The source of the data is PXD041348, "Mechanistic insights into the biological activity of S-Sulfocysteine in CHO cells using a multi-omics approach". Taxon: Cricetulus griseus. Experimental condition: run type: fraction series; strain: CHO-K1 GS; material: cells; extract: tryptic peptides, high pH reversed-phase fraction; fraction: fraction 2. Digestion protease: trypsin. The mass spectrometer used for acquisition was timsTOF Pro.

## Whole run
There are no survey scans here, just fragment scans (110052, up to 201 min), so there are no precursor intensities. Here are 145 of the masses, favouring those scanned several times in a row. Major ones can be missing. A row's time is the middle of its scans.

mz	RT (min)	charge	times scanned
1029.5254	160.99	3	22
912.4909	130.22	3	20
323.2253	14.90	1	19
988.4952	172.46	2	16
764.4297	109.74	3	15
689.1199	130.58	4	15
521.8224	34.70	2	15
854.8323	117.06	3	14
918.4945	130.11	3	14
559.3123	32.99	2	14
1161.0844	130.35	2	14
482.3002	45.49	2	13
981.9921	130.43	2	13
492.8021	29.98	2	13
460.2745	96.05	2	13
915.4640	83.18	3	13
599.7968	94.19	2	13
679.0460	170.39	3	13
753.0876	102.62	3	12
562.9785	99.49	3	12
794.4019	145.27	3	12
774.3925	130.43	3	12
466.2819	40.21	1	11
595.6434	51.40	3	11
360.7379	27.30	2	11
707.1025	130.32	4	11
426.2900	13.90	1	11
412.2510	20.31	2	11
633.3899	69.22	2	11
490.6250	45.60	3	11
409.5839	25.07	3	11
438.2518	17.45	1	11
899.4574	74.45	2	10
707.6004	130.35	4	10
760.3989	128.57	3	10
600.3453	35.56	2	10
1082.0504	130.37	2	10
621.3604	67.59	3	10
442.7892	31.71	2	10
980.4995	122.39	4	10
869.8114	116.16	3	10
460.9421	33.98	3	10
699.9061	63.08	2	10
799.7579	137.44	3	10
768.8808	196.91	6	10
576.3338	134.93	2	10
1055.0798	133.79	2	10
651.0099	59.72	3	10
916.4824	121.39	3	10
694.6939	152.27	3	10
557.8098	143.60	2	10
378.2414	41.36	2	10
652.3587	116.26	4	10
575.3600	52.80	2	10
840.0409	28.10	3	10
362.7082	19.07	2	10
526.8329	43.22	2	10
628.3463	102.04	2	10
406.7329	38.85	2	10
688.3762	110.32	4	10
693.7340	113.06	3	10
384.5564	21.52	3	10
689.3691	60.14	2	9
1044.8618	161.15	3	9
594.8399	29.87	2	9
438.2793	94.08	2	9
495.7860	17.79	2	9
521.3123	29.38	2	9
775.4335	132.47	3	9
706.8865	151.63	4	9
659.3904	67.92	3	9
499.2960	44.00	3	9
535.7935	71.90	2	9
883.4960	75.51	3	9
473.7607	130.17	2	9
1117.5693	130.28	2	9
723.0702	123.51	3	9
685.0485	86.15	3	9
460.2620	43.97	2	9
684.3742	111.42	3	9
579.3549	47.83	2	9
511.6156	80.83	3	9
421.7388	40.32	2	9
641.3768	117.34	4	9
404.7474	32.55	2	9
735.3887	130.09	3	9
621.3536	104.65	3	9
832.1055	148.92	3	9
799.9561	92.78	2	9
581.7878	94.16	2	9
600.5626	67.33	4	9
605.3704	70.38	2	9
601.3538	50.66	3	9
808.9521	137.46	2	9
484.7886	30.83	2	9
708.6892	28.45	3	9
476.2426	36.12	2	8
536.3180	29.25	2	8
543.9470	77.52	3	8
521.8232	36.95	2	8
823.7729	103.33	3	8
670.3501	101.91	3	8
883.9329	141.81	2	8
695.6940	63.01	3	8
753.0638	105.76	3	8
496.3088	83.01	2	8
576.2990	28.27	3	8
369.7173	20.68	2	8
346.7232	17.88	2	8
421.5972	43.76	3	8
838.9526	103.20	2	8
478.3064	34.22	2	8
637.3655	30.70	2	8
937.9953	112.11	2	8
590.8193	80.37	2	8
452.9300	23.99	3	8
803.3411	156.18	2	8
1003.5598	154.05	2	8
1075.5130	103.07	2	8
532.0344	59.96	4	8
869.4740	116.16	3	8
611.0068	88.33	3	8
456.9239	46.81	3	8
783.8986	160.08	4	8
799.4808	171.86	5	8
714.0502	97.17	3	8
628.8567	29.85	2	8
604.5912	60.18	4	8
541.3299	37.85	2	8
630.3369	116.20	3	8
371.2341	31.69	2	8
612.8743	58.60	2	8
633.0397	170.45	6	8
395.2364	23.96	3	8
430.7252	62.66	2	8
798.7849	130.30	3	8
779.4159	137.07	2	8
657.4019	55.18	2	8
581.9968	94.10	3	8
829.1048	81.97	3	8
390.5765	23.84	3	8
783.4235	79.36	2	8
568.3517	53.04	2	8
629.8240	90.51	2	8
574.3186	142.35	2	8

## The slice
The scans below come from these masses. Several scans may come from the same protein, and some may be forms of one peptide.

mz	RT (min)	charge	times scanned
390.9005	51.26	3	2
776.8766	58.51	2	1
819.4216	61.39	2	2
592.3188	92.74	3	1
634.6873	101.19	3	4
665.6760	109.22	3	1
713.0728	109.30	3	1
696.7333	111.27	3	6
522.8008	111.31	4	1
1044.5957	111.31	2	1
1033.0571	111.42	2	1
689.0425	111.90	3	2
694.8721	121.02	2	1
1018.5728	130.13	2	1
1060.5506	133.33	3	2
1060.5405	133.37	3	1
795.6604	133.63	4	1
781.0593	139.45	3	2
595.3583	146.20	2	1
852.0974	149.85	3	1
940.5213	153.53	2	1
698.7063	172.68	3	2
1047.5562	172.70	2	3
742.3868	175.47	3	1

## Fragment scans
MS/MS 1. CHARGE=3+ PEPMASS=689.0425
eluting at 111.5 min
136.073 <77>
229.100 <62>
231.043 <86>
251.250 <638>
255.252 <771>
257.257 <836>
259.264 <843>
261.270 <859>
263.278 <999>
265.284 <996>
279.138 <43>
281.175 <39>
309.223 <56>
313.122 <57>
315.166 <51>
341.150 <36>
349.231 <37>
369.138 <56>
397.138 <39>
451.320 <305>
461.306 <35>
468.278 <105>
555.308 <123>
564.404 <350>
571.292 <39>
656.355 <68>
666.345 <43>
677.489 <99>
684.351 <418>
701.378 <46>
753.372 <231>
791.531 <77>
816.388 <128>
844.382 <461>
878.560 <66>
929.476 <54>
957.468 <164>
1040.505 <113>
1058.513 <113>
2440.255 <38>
Leading candidate: (+304.21)-YSEC(+57.02)LTESNLIK(+304.21) - 99%
From: Protein-glutamine gamma-glutamyltransferase 2 (Tgm2, G3GXZ0)
Fragment ions: {"b4": 844.382, "b3": 684.351, "y2": 564.404, "y1": 451.320, "b5": 957.468, "a4": 816.388, "b2": 555.308, "b6-H2O": 1040.505, "b6": 1058.513, "b1": 468.278, "y3": 677.489, "y4": 791.531, "a3": 656.355, "y5": 878.560, "a5": 929.476, "internal SNL": 315.166, "b3-H2O": 666.345}

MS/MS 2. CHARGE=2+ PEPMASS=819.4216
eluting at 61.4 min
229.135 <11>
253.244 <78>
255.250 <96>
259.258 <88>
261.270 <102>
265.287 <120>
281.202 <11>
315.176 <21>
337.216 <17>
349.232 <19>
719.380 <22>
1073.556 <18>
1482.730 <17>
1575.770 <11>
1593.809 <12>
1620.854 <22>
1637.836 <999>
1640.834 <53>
Leading candidate: (+304.21)-C(+57.02)TPANAPVGQYR - 60%
From: Protein-glutamine gamma-glutamyltransferase 2 (Tgm2, G3GXZ0), if the peptide is right
Fragment ions: {"p": 1637.836, "y6": 719.380}

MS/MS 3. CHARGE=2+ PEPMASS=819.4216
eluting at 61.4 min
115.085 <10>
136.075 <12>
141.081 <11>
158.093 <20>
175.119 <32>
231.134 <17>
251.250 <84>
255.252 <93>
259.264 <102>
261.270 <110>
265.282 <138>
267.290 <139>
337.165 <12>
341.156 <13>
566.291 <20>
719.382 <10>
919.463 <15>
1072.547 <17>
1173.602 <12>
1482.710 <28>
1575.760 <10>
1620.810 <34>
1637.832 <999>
Leading candidate: (+304.21)-C(+57.02)TPANAPVGQYR - 90%
From: Protein-glutamine gamma-glutamyltransferase 2 (Tgm2, G3GXZ0)
Fragment ions: {"p": 1637.832, "y1": 175.119, "y1-NH3": 158.093, "b2": 566.291, "y10": 1072.547, "b6": 919.463, "Y immonium": 136.075, "y11": 1173.602, "y6": 719.382}

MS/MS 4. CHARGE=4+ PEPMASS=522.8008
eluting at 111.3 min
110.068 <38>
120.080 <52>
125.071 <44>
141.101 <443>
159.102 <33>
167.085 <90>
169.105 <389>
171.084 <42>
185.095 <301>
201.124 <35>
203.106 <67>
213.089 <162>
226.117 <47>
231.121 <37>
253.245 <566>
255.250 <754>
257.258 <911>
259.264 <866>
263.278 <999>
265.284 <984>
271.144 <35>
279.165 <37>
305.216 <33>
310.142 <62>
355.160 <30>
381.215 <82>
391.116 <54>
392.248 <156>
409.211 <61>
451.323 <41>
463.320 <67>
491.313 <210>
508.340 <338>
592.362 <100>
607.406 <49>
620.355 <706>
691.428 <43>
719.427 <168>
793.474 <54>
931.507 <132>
Leading candidate: (+304.21)-SVEVPDPVPAGEVGK(+304.21) - 99%
From: Protein-glutamine gamma-glutamyltransferase 2 (Tgm2, G3GXZ0)
Fragment ions: {"b3": 620.355, "y2": 508.340, "b2": 491.313, "b4": 719.427, "b1": 392.248, "b6": 931.507, "a3": 592.362, "a2": 463.320, "internal PDP": 310.142, "internal VPDP": 409.211, "y5": 793.474, "y3": 607.406, "internal PAG": 226.117, "a4": 691.428, "y1": 451.323, "tag ion": 305.216, "internal PAGE": 355.160}

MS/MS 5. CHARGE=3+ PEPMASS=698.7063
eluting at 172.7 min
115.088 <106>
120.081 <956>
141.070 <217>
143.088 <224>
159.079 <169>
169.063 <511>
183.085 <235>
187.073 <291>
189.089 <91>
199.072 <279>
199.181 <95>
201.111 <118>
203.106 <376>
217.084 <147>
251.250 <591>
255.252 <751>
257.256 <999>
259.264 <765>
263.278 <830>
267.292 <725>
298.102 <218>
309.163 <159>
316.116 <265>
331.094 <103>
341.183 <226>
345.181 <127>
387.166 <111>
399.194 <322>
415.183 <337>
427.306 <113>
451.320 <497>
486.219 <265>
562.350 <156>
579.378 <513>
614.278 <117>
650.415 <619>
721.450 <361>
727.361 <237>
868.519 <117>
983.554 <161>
Leading candidate: (+42.01)-GSEVAQLLEAADFAAQK(+304.21) - 99%
From: Guanosine-3',5'-bis(diphosphate) 3'-pyrophosphohydrolase MESH1 (Hddc3, G3IG19)
Fragment ions: {"F immonium": 120.081, "y3": 650.415, "y2": 579.378, "b2-H2O": 169.063, "y1": 451.320, "y4": 721.450, "b4": 415.183, "b2": 187.073, "internal SE-H2O": 199.072, "b3": 316.116, "b5": 486.219, "b7": 727.361, "b3-H2O": 298.102, "a2": 159.079, "y6": 983.554, "y2-NH3": 562.350, "internal SE": 217.084, "b6": 614.278, "y5": 868.519, "internal SE-CO": 189.089}

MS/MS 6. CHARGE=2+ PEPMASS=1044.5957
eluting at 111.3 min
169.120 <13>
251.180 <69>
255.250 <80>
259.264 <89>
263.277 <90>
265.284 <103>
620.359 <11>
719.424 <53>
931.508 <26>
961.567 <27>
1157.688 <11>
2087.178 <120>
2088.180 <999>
The same neutral mass as scan 4, in a different charge state and at about the same time. Shared peaks include scan 4's b3, b4 and b6.
Leading candidate: (+304.21)-SVEVPDPVPAGEVGK(+304.21) - 90%
From: Protein-glutamine gamma-glutamyltransferase 2 (Tgm2, G3GXZ0)
Fragment ions: {"p": 2088.180, "b4": 719.424, "y7": 961.567, "b6": 931.508, "y9": 1157.688, "b3": 620.359}

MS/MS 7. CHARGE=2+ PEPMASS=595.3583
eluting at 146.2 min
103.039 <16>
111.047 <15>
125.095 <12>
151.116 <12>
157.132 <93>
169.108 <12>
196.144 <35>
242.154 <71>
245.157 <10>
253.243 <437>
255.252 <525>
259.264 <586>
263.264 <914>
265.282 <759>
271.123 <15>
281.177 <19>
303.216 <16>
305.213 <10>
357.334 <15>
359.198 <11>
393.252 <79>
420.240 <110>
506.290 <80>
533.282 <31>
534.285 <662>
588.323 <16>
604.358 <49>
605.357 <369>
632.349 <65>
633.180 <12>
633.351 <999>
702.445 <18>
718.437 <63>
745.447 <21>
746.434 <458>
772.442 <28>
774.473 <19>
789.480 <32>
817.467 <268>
Leading candidate: (+304.21)-DNVLALQL - 90%
From: Protein-glutamine gamma-glutamyltransferase 2 (Tgm2, G3GXZ0)
Fragment ions: {"b3": 633.351, "b2": 534.285, "b4": 746.434, "a3": 605.357, "b5": 817.467, "b1": 420.240, "a2": 506.290, "a4": 718.437, "a5": 789.480, "tag ion": 305.213}

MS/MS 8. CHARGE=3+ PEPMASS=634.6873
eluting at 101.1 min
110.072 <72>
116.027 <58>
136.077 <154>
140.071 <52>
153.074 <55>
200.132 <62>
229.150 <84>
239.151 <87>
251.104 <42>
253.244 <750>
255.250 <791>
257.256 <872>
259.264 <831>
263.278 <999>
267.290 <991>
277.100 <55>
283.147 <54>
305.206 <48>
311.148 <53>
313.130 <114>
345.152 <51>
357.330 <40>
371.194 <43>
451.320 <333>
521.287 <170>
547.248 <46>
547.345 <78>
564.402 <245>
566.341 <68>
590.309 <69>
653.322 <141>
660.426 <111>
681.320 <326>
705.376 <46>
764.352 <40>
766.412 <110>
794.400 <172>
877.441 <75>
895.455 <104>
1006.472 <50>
Against scan 1, this peptide measures about 163.07 Da lighter. The peaks in common include that scan's y1 and y2. Moved by the same mass: scan 1's b3 to 521.287 (b2 here), b4 to 681.320 (b3 here), b5 to 794.400 (b4 here), b6 to 895.455 (b5 here).
Leading candidate: (+304.21)-SEC(+57.02)LTESNLIK(+304.21) - 99%
From: Protein-glutamine gamma-glutamyltransferase 2 (Tgm2, G3GXZ0)
Fragment ions: {"y1": 451.320, "b3": 681.320, "y2": 564.402, "b4": 794.400, "b2": 521.287, "a3": 653.322, "a4": 766.412, "b5": 895.455, "b5-H2O": 877.441, "b6-H2O": 1006.472}

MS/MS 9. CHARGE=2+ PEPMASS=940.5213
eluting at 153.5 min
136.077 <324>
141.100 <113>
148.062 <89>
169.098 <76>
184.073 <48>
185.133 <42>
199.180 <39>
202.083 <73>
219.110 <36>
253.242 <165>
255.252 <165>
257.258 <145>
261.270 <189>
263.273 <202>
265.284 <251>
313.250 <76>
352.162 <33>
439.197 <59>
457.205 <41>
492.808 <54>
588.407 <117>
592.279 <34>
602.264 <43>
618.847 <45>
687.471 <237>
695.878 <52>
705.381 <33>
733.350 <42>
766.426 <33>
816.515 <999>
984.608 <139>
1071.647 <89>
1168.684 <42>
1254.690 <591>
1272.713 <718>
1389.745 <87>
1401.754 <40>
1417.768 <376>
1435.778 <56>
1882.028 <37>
Leading candidate: (+304.21)-GLLVEPASNSYLLAE - 99%
From: Protein-glutamine gamma-glutamyltransferase 2 (Tgm2, G3GXZ0)
Fragment ions: {"b5": 816.515, "b10": 1272.713, "b10-H2O": 1254.690, "b11-H2O": 1417.768, "Y immonium": 136.077, "b4": 687.471, "b7": 984.608, "b3": 588.407, "y1": 148.062, "b8": 1071.647, "internal PA": 169.098, "internal SN": 202.083, "b11": 1435.778, "internal SN-H2O": 184.073, "internal PASNS": 457.205}

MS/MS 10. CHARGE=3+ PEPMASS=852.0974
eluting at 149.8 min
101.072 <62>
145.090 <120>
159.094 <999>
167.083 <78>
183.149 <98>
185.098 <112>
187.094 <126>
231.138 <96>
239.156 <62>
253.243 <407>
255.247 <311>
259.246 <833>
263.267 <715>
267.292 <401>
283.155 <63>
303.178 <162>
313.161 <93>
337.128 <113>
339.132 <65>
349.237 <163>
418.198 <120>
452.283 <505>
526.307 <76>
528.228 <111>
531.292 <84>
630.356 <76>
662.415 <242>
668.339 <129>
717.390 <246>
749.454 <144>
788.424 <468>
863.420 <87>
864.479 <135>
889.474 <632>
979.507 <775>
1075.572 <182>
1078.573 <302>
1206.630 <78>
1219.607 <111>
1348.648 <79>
Leading candidate: (+304.21)-FPLSDDVQEGSWTASVLDQR - 99%
From: Protein-glutamine gamma-glutamyltransferase 2 (Tgm2, G3GXZ0)
Fragment ions: {"W immonium": 159.094, "b6": 979.507, "y8": 889.474, "b1": 452.283, "y7": 788.424, "b7": 1078.573, "y6": 717.390, "b3": 662.415, "y2": 303.178, "b4": 749.454, "b5": 864.479, "internal PLSDD": 528.228, "y11": 1219.607, "y4": 531.292, "y12": 1348.648, "b8": 1206.630, "y5": 630.356, "Q immonium": 101.072}

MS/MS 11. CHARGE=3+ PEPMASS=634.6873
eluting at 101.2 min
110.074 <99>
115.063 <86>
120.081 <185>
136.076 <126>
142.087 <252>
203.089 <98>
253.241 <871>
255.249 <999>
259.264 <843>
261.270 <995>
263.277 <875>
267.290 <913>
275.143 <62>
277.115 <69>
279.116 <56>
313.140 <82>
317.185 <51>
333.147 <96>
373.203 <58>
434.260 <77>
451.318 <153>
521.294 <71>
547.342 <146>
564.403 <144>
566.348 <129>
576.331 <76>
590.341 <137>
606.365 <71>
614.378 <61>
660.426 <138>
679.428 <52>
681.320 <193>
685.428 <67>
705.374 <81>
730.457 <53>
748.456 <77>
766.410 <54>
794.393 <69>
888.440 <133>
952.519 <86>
The same precursor as scan 8 and at about the same time. Shared peaks include that scan's b2, b3, b4, y1 and y2.
Leading candidate: (+304.21)-SEC(+57.02)LTESNLIK(+304.21) - 75%
From: Protein-glutamine gamma-glutamyltransferase 2 (Tgm2, G3GXZ0), if the peptide is right
Fragment ions: {"b3": 681.320, "y1": 451.318, "y2": 564.403, "b2": 521.294, "b4": 794.393, "a4": 766.410}

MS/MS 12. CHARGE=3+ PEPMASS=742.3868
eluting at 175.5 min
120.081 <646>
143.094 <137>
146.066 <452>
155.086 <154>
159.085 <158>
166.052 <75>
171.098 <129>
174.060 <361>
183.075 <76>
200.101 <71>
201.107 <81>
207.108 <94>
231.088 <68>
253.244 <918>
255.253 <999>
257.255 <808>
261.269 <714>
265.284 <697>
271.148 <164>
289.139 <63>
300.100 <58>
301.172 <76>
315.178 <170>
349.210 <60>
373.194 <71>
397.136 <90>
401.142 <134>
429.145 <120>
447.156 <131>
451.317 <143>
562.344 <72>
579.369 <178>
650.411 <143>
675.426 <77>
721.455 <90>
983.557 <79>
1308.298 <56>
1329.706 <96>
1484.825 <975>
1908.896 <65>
Relative to scan 5, this peptide measures about 131.04 Da heavier. Shared peaks include that scan's y1, y2, y3, y4 and y6. Moved by the same mass: scan 5's b3 to 447.156 (b4 here).
Leading candidate: (+42.01)-MGSEVAQLLEAADFAAQK(+304.21) - 90%
From: Guanosine-3',5'-bis(diphosphate) 3'-pyrophosphohydrolase MESH1 (Hddc3, G3IG19)
Fragment ions: {"F immonium": 120.081, "a1": 146.066, "b1": 174.060, "y2": 579.369, "y3": 650.411, "y1": 451.317, "b4": 447.156, "b4-H2O": 429.145, "y4": 721.455, "y6": 983.557, "y2-NH3": 562.344, "b3-H2O": 300.100}

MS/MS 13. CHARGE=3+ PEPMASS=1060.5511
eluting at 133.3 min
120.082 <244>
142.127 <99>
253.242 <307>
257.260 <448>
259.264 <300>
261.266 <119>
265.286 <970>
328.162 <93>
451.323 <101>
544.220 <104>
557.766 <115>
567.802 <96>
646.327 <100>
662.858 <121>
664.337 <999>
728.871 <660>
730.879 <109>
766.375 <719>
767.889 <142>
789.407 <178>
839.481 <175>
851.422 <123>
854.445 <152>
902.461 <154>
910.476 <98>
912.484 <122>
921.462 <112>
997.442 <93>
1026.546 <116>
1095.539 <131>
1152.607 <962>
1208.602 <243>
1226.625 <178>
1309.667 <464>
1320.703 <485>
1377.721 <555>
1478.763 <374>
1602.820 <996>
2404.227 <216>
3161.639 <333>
Leading candidate: (+304.21)-GYEASVDSLTFGAVTGPAPSEETGTK(+304.21) - 90%
From: Protein-glutamine gamma-glutamyltransferase 2 (Tgm2, G3GXZ0)
Fragment ions: {"b13": 1602.820, "y8": 1152.607, "y11": 1377.721, "y10": 1320.703, "b10-H2O": 1309.667, "y12": 1478.763, "F immonium": 120.082, "b9-H2O": 1208.602, "b9": 1226.625, "y5": 839.481, "b8-H2O": 1095.539, "y12-H2O++": 730.879, "y1": 451.323, "y8-H2O++": 567.802}

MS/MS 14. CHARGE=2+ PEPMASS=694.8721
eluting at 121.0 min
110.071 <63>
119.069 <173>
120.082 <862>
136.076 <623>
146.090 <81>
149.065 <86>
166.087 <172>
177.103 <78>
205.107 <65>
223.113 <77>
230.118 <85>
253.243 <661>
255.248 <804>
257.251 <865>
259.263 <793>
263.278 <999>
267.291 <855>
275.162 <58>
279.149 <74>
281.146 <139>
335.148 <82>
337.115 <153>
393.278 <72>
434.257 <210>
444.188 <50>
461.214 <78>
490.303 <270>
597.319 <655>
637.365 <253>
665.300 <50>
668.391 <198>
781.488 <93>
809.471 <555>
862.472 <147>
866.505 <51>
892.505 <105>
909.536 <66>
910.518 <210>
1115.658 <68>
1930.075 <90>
Leading candidate: (+304.21)-EYVLTQQGF - 99%
From: Protein-glutamine gamma-glutamyltransferase 2 (Tgm2, G3GXZ0)
Fragment ions: {"F immonium": 120.082, "b2": 597.319, "Y immonium": 136.076, "b4": 809.471, "b1": 434.257, "b5": 910.518, "a3": 668.391, "y1": 166.087, "b5-H2O": 892.505, "y4-H2O": 461.214}

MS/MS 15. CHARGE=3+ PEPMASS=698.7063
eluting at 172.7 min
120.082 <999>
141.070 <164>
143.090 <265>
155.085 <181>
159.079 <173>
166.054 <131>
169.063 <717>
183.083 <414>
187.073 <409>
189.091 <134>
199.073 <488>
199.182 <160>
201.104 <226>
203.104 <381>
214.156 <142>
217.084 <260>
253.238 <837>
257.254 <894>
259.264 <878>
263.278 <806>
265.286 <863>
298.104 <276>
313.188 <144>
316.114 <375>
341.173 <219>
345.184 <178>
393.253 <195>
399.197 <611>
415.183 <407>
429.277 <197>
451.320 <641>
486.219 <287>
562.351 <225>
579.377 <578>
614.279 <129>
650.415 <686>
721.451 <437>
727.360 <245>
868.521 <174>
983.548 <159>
The same precursor as scan 5 and at about the same time. Shared peaks include that scan's b6, b7, y1, y2, y3, y4, y5 and y6.
Leading candidate: (+42.01)-GSEVAQLLEAADFAAQK(+304.21) - 99%
From: Guanosine-3',5'-bis(diphosphate) 3'-pyrophosphohydrolase MESH1 (Hddc3, G3IG19)
Fragment ions: {"F immonium": 120.082, "b2-H2O": 169.063, "y3": 650.415, "y1": 451.320, "y2": 579.377, "internal SE-H2O": 199.073, "y4": 721.451, "b2": 187.073, "b4": 415.183, "b3": 316.114, "b5": 486.219, "b3-H2O": 298.104, "internal SE": 217.084, "b7": 727.360, "y2-NH3": 562.351, "y5": 868.521, "a2": 159.079, "y6": 983.548, "internal AQL": 313.188, "b6": 614.279}

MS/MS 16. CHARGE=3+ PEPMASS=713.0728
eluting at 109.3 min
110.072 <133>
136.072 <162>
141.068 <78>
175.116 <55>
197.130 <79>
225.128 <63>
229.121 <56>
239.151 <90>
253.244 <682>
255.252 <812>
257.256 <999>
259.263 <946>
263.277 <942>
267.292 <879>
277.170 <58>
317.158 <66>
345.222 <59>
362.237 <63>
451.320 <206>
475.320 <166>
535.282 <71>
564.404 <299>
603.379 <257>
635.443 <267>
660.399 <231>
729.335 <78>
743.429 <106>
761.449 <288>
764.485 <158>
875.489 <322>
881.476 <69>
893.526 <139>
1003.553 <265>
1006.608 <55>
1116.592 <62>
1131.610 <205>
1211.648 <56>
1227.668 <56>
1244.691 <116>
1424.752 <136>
Leading candidate: (+304.21)-GLQGTNQQLEEALK(+304.21) - 99%
From: Guanosine-3',5'-bis(diphosphate) 3'-pyrophosphohydrolase MESH1 (Hddc3, G3IG19)
Fragment ions: {"b6": 875.489, "y2": 564.404, "b5": 761.449, "y3": 635.443, "b7": 1003.553, "b3": 603.379, "b4": 660.399, "y1": 451.320, "b8": 1131.610, "b2": 475.320, "y4": 764.485, "y5": 893.526, "b9": 1244.691, "b5-H2O": 743.429, "b1": 362.237, "b9-NH3": 1227.668, "y6": 1006.608}

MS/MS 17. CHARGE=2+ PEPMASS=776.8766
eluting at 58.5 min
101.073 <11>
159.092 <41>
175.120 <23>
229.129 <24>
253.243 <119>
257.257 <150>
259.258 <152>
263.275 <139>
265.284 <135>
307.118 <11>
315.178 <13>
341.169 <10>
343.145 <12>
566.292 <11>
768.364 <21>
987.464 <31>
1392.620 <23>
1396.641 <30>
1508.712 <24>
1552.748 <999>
Leading candidate: (+304.21)-C(+57.02)TPQGWSEQR - 60%
From: Guanosine-3',5'-bis(diphosphate) 3'-pyrophosphohydrolase MESH1 (Hddc3, G3IG19), if the peptide is right
Fragment ions: {"p": 1552.748, "W immonium": 159.092, "y8": 987.464, "y1": 175.120, "p-NH3++": 768.364, "b2": 566.292}

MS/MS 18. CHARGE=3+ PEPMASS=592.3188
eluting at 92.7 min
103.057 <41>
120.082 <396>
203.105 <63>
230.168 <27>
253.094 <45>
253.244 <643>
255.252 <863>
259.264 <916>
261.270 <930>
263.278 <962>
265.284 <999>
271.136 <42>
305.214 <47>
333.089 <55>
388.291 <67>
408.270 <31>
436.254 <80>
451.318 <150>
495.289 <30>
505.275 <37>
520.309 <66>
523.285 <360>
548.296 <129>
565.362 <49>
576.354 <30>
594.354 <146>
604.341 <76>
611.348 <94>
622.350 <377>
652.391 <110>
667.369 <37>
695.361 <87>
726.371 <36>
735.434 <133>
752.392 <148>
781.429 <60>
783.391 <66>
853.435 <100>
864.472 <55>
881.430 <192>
Leading candidate: (+304.21)-NEFGELESNK(+304.21) - 99%
From: Protein-glutamine gamma-glutamyltransferase 2 (Tgm2, G3GXZ0)
Fragment ions: {"F immonium": 120.082, "b5": 881.430, "y1": 451.318, "b4": 752.392, "b2": 548.296, "y3": 652.391, "a5": 853.435, "b3": 695.361, "a2": 520.309, "y4": 781.429, "y2": 565.362, "tag ion": 305.214, "a3": 667.369}
Probable second peptide in the scan: (+304.21)-MSVIEEGDC(+57.02)K(+304.21) [z=3] - b2 523.285, y2 611.348, b3 622.350, y3 726.371, b4 735.434, y4 783.391, b5 864.472

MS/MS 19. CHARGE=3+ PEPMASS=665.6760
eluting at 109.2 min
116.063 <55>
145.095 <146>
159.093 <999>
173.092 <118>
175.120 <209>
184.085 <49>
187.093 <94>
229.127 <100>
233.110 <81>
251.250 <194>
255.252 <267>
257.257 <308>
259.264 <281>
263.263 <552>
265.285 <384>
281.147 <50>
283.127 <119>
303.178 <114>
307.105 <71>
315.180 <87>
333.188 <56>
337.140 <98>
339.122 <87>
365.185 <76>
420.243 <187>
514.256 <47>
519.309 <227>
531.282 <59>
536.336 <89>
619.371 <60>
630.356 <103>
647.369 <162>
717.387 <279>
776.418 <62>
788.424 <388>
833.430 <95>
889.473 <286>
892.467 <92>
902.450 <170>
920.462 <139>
Relative to scan 10, the neutral mass is about 559.26 Da lighter. Recurring here: that scan's y2, y4, y5, y6, y7 and y8. Shifted by that mass: that scan's b6 to 420.243 (b1 here), b7 to 519.309 (b2 here), b8 to 647.369 (b3 here).
Leading candidate: (+304.21)-DVQEGSWTASVLDQR - 99%
From: Protein-glutamine gamma-glutamyltransferase 2 (Tgm2, G3GXZ0)
Fragment ions: {"W immonium": 159.093, "y7": 788.424, "y8": 889.473, "y6": 717.387, "b2": 519.309, "y1": 175.120, "b1": 420.243, "b6-H2O": 902.450, "b3": 647.369, "b6": 920.462, "internal TA": 173.092, "y2": 303.178, "y5": 630.356, "b5": 833.430, "a6": 892.467, "b4": 776.418, "a3": 619.371, "y4": 531.282, "y4-NH3": 514.256}

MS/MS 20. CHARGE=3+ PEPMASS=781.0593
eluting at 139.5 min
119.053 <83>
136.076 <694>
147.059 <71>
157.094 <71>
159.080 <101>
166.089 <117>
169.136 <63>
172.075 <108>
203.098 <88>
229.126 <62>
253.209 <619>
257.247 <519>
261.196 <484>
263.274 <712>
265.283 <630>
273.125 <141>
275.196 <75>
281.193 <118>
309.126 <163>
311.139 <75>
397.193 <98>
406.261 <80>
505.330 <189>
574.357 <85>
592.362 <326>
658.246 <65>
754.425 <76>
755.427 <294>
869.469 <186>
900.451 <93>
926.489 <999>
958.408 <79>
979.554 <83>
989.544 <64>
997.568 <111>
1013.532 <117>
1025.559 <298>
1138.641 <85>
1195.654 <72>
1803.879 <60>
Leading candidate: (+304.21)-TVSYNGVLGPEC(+57.02)GTENLNL - 99%
From: Protein-glutamine gamma-glutamyltransferase 2 (Tgm2, G3GXZ0)
Fragment ions: {"b6": 926.489, "Y immonium": 136.076, "b3": 592.362, "b7": 1025.559, "b4": 755.427, "b2": 505.330, "b5": 869.469, "a7": 997.568, "b8": 1138.641, "b3-H2O": 574.357, "b1": 406.261, "b9": 1195.654}

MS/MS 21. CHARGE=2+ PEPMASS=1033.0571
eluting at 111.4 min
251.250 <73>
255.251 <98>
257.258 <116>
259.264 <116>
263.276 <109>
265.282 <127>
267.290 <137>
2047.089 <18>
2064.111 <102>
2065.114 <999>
Leading candidate: (+304.21)-YSEC(+57.02)LTESNLIK(+304.21) - 60%
From: Protein-glutamine gamma-glutamyltransferase 2 (Tgm2, G3GXZ0), if the peptide is right
Fragment ions: {"p": 2065.114}

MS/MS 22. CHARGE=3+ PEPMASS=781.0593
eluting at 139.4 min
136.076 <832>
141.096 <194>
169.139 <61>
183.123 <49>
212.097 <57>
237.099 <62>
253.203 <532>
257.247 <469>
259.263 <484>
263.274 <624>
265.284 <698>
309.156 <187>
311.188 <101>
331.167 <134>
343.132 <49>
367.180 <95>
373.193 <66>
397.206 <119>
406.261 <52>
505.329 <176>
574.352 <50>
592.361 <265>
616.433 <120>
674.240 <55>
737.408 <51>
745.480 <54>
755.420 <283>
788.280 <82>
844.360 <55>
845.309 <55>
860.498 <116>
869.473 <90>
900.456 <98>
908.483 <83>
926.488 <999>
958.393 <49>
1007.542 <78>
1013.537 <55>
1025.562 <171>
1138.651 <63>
Same precursor as scan 20 and at about the same time. Recurring here: that scan's b1, b2, b3, b4, b5, b6, b7 and b8.
Leading candidate: (+304.21)-TVSYNGVLGPEC(+57.02)GTENLNL - 90%
From: Protein-glutamine gamma-glutamyltransferase 2 (Tgm2, G3GXZ0)
Fragment ions: {"b6": 926.488, "Y immonium": 136.076, "b4": 755.420, "b3": 592.361, "b2": 505.329, "b7": 1025.562, "internal LGPE": 397.206, "b5": 869.473, "b6-H2O": 908.483, "b7-H2O": 1007.542, "b8": 1138.651, "internal PEC(+57.02)GTE": 674.240, "b1": 406.261, "b4-H2O": 737.408, "b3-H2O": 574.352}

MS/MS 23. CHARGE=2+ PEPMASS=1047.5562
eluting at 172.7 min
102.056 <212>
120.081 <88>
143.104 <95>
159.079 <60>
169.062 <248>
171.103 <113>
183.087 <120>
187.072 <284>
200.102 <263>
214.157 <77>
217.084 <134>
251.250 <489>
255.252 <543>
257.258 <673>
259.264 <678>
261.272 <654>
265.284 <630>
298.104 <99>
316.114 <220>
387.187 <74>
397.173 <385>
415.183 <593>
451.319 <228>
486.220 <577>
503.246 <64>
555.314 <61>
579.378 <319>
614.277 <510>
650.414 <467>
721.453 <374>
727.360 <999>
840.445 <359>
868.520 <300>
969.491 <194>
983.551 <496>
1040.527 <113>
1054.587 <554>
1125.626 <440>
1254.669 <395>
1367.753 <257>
Same neutral mass as scan 5, at another charge and at about the same time. The peaks in common include that scan's b6, b7, y1, y2, y3, y4, y5 and y6.
Leading candidate: (+42.01)-GSEVAQLLEAADFAAQK(+304.21) - 99%
From: Guanosine-3',5'-bis(diphosphate) 3'-pyrophosphohydrolase MESH1 (Hddc3, G3IG19)
Fragment ions: {"b7": 727.360, "b4": 415.183, "b5": 486.220, "y7": 1054.587, "b6": 614.277, "y6": 983.551, "y3": 650.414, "y8": 1125.626, "y9": 1254.669, "b4-H2O": 397.173, "y4": 721.453, "b8": 840.445, "y2": 579.378, "y5": 868.520, "b2": 187.072, "internal AQ": 200.102, "y10": 1367.753, "b2-H2O": 169.062, "y1": 451.319, "b3": 316.114, "E immonium": 102.056, "b9": 969.491, "internal SE": 217.084, "b10": 1040.527, "b3-H2O": 298.104, "F immonium": 120.081, "a4": 387.187, "a2": 159.079}

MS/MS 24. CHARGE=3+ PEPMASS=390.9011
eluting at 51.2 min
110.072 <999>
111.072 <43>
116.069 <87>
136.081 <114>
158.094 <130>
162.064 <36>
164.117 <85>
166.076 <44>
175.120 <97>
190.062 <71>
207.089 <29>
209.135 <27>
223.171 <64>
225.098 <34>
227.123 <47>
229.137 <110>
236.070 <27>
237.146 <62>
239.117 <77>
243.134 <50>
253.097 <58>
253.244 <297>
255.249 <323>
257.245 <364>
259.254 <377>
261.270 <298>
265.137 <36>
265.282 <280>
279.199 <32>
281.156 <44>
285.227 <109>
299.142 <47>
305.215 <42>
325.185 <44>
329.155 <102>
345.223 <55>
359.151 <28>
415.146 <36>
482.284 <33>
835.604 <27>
Leading candidate: (+304.21)-IGVDHVAR - 90%
From: COP9 signalosome complex subunit 6 (Cops6, G3I5F0)
Fragment ions: {"H immonium": 110.072, "y1-NH3": 158.094, "y1": 175.120, "y3": 345.223, "tag ion": 305.215, "y4": 482.284}

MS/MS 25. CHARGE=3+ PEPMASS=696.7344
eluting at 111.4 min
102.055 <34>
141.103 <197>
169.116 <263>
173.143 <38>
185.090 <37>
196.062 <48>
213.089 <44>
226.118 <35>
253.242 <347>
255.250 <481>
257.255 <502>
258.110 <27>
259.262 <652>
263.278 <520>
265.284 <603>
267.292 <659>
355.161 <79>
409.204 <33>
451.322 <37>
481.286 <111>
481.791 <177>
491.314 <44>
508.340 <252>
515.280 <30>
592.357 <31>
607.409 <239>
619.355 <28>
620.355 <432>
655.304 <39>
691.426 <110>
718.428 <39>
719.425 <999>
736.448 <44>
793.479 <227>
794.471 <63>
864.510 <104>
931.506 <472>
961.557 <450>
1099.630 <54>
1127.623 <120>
Same neutral mass as scan 6, at another charge and at about the same time. Shared peaks include that scan's b3, b4, b6 and y7.
Leading candidate: (+304.21)-SVEVPDPVPAGEVGK(+304.21) - 99%
From: Protein-glutamine gamma-glutamyltransferase 2 (Tgm2, G3GXZ0)
Fragment ions: {"b4": 719.425, "b6": 931.506, "y7": 961.557, "b3": 620.355, "y2": 508.340, "y3": 607.409, "y5": 793.479, "b8": 1127.623, "y7++": 481.286, "a4": 691.426, "y6": 864.510, "internal PAGE": 355.161, "a8": 1099.630, "y4": 736.448, "b2": 491.314, "y1": 451.322, "internal PAG": 226.118, "E immonium": 102.055, "a3": 592.357, "internal AGE": 258.110}

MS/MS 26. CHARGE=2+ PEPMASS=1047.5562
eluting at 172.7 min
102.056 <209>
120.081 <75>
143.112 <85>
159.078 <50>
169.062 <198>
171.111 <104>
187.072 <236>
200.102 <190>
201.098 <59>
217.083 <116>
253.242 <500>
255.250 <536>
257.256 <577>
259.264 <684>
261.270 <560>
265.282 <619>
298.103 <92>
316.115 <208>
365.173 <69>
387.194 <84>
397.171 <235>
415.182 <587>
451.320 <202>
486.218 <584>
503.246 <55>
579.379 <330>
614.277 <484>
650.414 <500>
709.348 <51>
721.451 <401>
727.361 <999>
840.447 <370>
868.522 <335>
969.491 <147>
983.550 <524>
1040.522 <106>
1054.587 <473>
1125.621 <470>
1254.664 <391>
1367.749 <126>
Same precursor as scan 23 and at about the same time. The peaks in common include scan 23's y3, y4, y5, y6, y7, y8, y9 and y10.
Leading candidate: (+42.01)-GSEVAQLLEAADFAAQK(+304.21) - 99%
From: Guanosine-3',5'-bis(diphosphate) 3'-pyrophosphohydrolase MESH1 (Hddc3, G3IG19)
Fragment ions: {"b7": 727.361, "b4": 415.182, "b5": 486.218, "y6": 983.550, "y3": 650.414, "b6": 614.277, "y7": 1054.587, "y8": 1125.621, "y4": 721.451, "y9": 1254.664, "b8": 840.447, "y5": 868.522, "y2": 579.379, "b2": 187.072, "b4-H2O": 397.171, "E immonium": 102.056, "b3": 316.115, "y1": 451.320, "b2-H2O": 169.062, "internal AQ": 200.102, "b9": 969.491, "y10": 1367.749, "internal SE": 217.083, "b10": 1040.522, "internal VA": 171.111, "b3-H2O": 298.103, "F immonium": 120.081, "b7-H2O": 709.348, "a2": 159.078}

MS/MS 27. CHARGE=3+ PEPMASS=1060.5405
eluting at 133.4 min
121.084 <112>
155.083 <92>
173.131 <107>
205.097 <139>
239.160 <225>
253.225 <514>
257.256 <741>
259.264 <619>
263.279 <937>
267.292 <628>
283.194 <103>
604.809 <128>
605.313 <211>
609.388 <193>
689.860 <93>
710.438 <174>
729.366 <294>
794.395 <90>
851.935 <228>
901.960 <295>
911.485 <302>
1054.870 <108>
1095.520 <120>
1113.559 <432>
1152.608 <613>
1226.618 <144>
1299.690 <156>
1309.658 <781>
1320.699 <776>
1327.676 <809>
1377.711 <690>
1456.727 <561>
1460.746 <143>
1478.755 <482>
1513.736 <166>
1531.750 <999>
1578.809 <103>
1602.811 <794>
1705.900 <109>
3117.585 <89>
The same precursor as scan 13 and at about the same time. Shared peaks include that scan's b9, b13, y8, y10, y11 and y12.
Leading candidate: (+304.21)-GYEASVDSLTFGAVTGPAPSEETGTK(+304.21) - 99%
From: Protein-glutamine gamma-glutamyltransferase 2 (Tgm2, G3GXZ0)
Fragment ions: {"b12": 1531.750, "b10": 1327.676, "b13": 1602.811, "b10-H2O": 1309.658, "y10": 1320.699, "y11": 1377.711, "y8": 1152.608, "b11-H2O": 1456.727, "y12": 1478.755, "b8": 1113.559, "b6": 911.485, "y3": 609.388, "y4": 710.438, "b12-H2O": 1513.736, "b9": 1226.618, "y12-H2O": 1460.746, "internal FG": 205.097, "b8-H2O": 1095.520, "y15": 1705.900, "p-NH3+++": 1054.870, "internal GP": 155.083, "b5-H2O": 794.395}

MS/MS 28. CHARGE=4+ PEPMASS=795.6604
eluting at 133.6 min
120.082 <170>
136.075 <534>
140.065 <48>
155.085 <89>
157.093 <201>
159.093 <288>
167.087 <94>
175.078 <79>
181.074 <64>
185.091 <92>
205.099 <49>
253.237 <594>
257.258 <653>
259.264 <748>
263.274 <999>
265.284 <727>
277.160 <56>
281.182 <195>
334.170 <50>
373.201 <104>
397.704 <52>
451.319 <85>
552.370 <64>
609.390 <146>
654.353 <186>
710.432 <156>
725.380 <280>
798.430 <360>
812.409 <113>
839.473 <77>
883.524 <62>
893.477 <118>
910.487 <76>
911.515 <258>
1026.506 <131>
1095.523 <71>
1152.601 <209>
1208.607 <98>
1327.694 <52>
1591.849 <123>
The same neutral mass as scan 27, at another charge and at about the same time. Recurring here: scan 27's b10, y3, y4 and y8.
Leading candidate: (+304.21)-GYEASVDSLTFGAVTGPAPSEETGTK(+304.21) - 90%
From: Protein-glutamine gamma-glutamyltransferase 2 (Tgm2, G3GXZ0)
Fragment ions: {"Y immonium": 136.075, "b4": 725.380, "y8": 1152.601, "b3": 654.353, "F immonium": 120.082, "y4": 710.432, "y3": 609.390, "b7": 1026.506, "b6-H2O": 893.477, "b5": 812.409, "b9-H2O": 1208.607, "y1": 451.319, "y5": 839.473, "b8-H2O": 1095.523, "y2": 552.370, "b10": 1327.694}

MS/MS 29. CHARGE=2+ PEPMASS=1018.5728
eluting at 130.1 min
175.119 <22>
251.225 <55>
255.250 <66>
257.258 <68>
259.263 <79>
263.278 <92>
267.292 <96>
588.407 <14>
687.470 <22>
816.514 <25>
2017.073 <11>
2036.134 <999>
Compared with scan 9, the neutral mass is about 156.10 Da heavier. Recurring here: that scan's b3, b4 and b5.
Leading candidate: (+304.21)-GLLVEPASNSYLLAER - 90%
From: Protein-glutamine gamma-glutamyltransferase 2 (Tgm2, G3GXZ0)
Fragment ions: {"p": 2036.134, "b5": 816.514, "y1": 175.119, "b4": 687.470, "b3": 588.407}

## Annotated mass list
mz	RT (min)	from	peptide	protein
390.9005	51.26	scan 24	(+304.21)-IGVDHVAR	Cops6
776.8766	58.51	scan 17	(+304.21)-C(+57.02)TPQGWSEQR (uncertain)	Hddc3, if the peptide is right
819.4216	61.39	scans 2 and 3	(+304.21)-C(+57.02)TPANAPVGQYR	Tgm2
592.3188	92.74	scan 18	(+304.21)-NEFGELESNK(+304.21)	Tgm2
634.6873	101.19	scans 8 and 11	(+304.21)-SEC(+57.02)LTESNLIK(+304.21)	Tgm2
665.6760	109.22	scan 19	(+304.21)-DVQEGSWTASVLDQR	Tgm2
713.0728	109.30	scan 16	(+304.21)-GLQGTNQQLEEALK(+304.21)	Hddc3
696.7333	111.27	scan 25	(+304.21)-SVEVPDPVPAGEVGK(+304.21)	Tgm2
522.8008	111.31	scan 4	(+304.21)-SVEVPDPVPAGEVGK(+304.21)	Tgm2
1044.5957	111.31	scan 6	(+304.21)-SVEVPDPVPAGEVGK(+304.21)	Tgm2
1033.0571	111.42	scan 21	(+304.21)-YSEC(+57.02)LTESNLIK(+304.21) (uncertain)	Tgm2, if the peptide is right
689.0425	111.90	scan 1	(+304.21)-YSEC(+57.02)LTESNLIK(+304.21)	Tgm2
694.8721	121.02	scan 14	(+304.21)-EYVLTQQGF	Tgm2
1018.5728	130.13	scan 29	(+304.21)-GLLVEPASNSYLLAER	Tgm2
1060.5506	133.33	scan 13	(+304.21)-GYEASVDSLTFGAVTGPAPSEETGTK(+304.21)	Tgm2
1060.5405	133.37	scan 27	(+304.21)-GYEASVDSLTFGAVTGPAPSEETGTK(+304.21)	Tgm2
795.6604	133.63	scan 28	(+304.21)-GYEASVDSLTFGAVTGPAPSEETGTK(+304.21)	Tgm2
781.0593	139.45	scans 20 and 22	(+304.21)-TVSYNGVLGPEC(+57.02)GTENLNL	Tgm2
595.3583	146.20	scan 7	(+304.21)-DNVLALQL	Tgm2
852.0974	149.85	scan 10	(+304.21)-FPLSDDVQEGSWTASVLDQR	Tgm2
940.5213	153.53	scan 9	(+304.21)-GLLVEPASNSYLLAE	Tgm2
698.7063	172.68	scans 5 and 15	(+42.01)-GSEVAQLLEAADFAAQK(+304.21)	Hddc3
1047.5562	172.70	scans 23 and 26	(+42.01)-GSEVAQLLEAADFAAQK(+304.21)	Hddc3
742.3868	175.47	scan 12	(+42.01)-MGSEVAQLLEAADFAAQK(+304.21)	Hddc3

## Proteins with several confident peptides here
- Scans 1, 3, 4, 6, 7, 8, 9, 10, 13, 14, 18, 19, 20, 22, 25, 27, 28 and 29: 13 peptides of Protein-glutamine gamma-glutamyltransferase 2 (Tgm2, G3GXZ0). These scans cover residues 49-74, 77-116, 158-166, 318-327, 513-531, 550-561, 564-579 and 634-648 of its 686 residues. Scans 2, 11 and 21 may belong here too.
- Scans 5, 12, 15, 16, 23 and 26: 3 peptides of Guanosine-3',5'-bis(diphosphate) 3'-pyrophosphohydrolase MESH1 (Hddc3, G3IG19). These scans cover residues 1-18 and 156-169 of its 179 residues. Scan 17 may belong here too.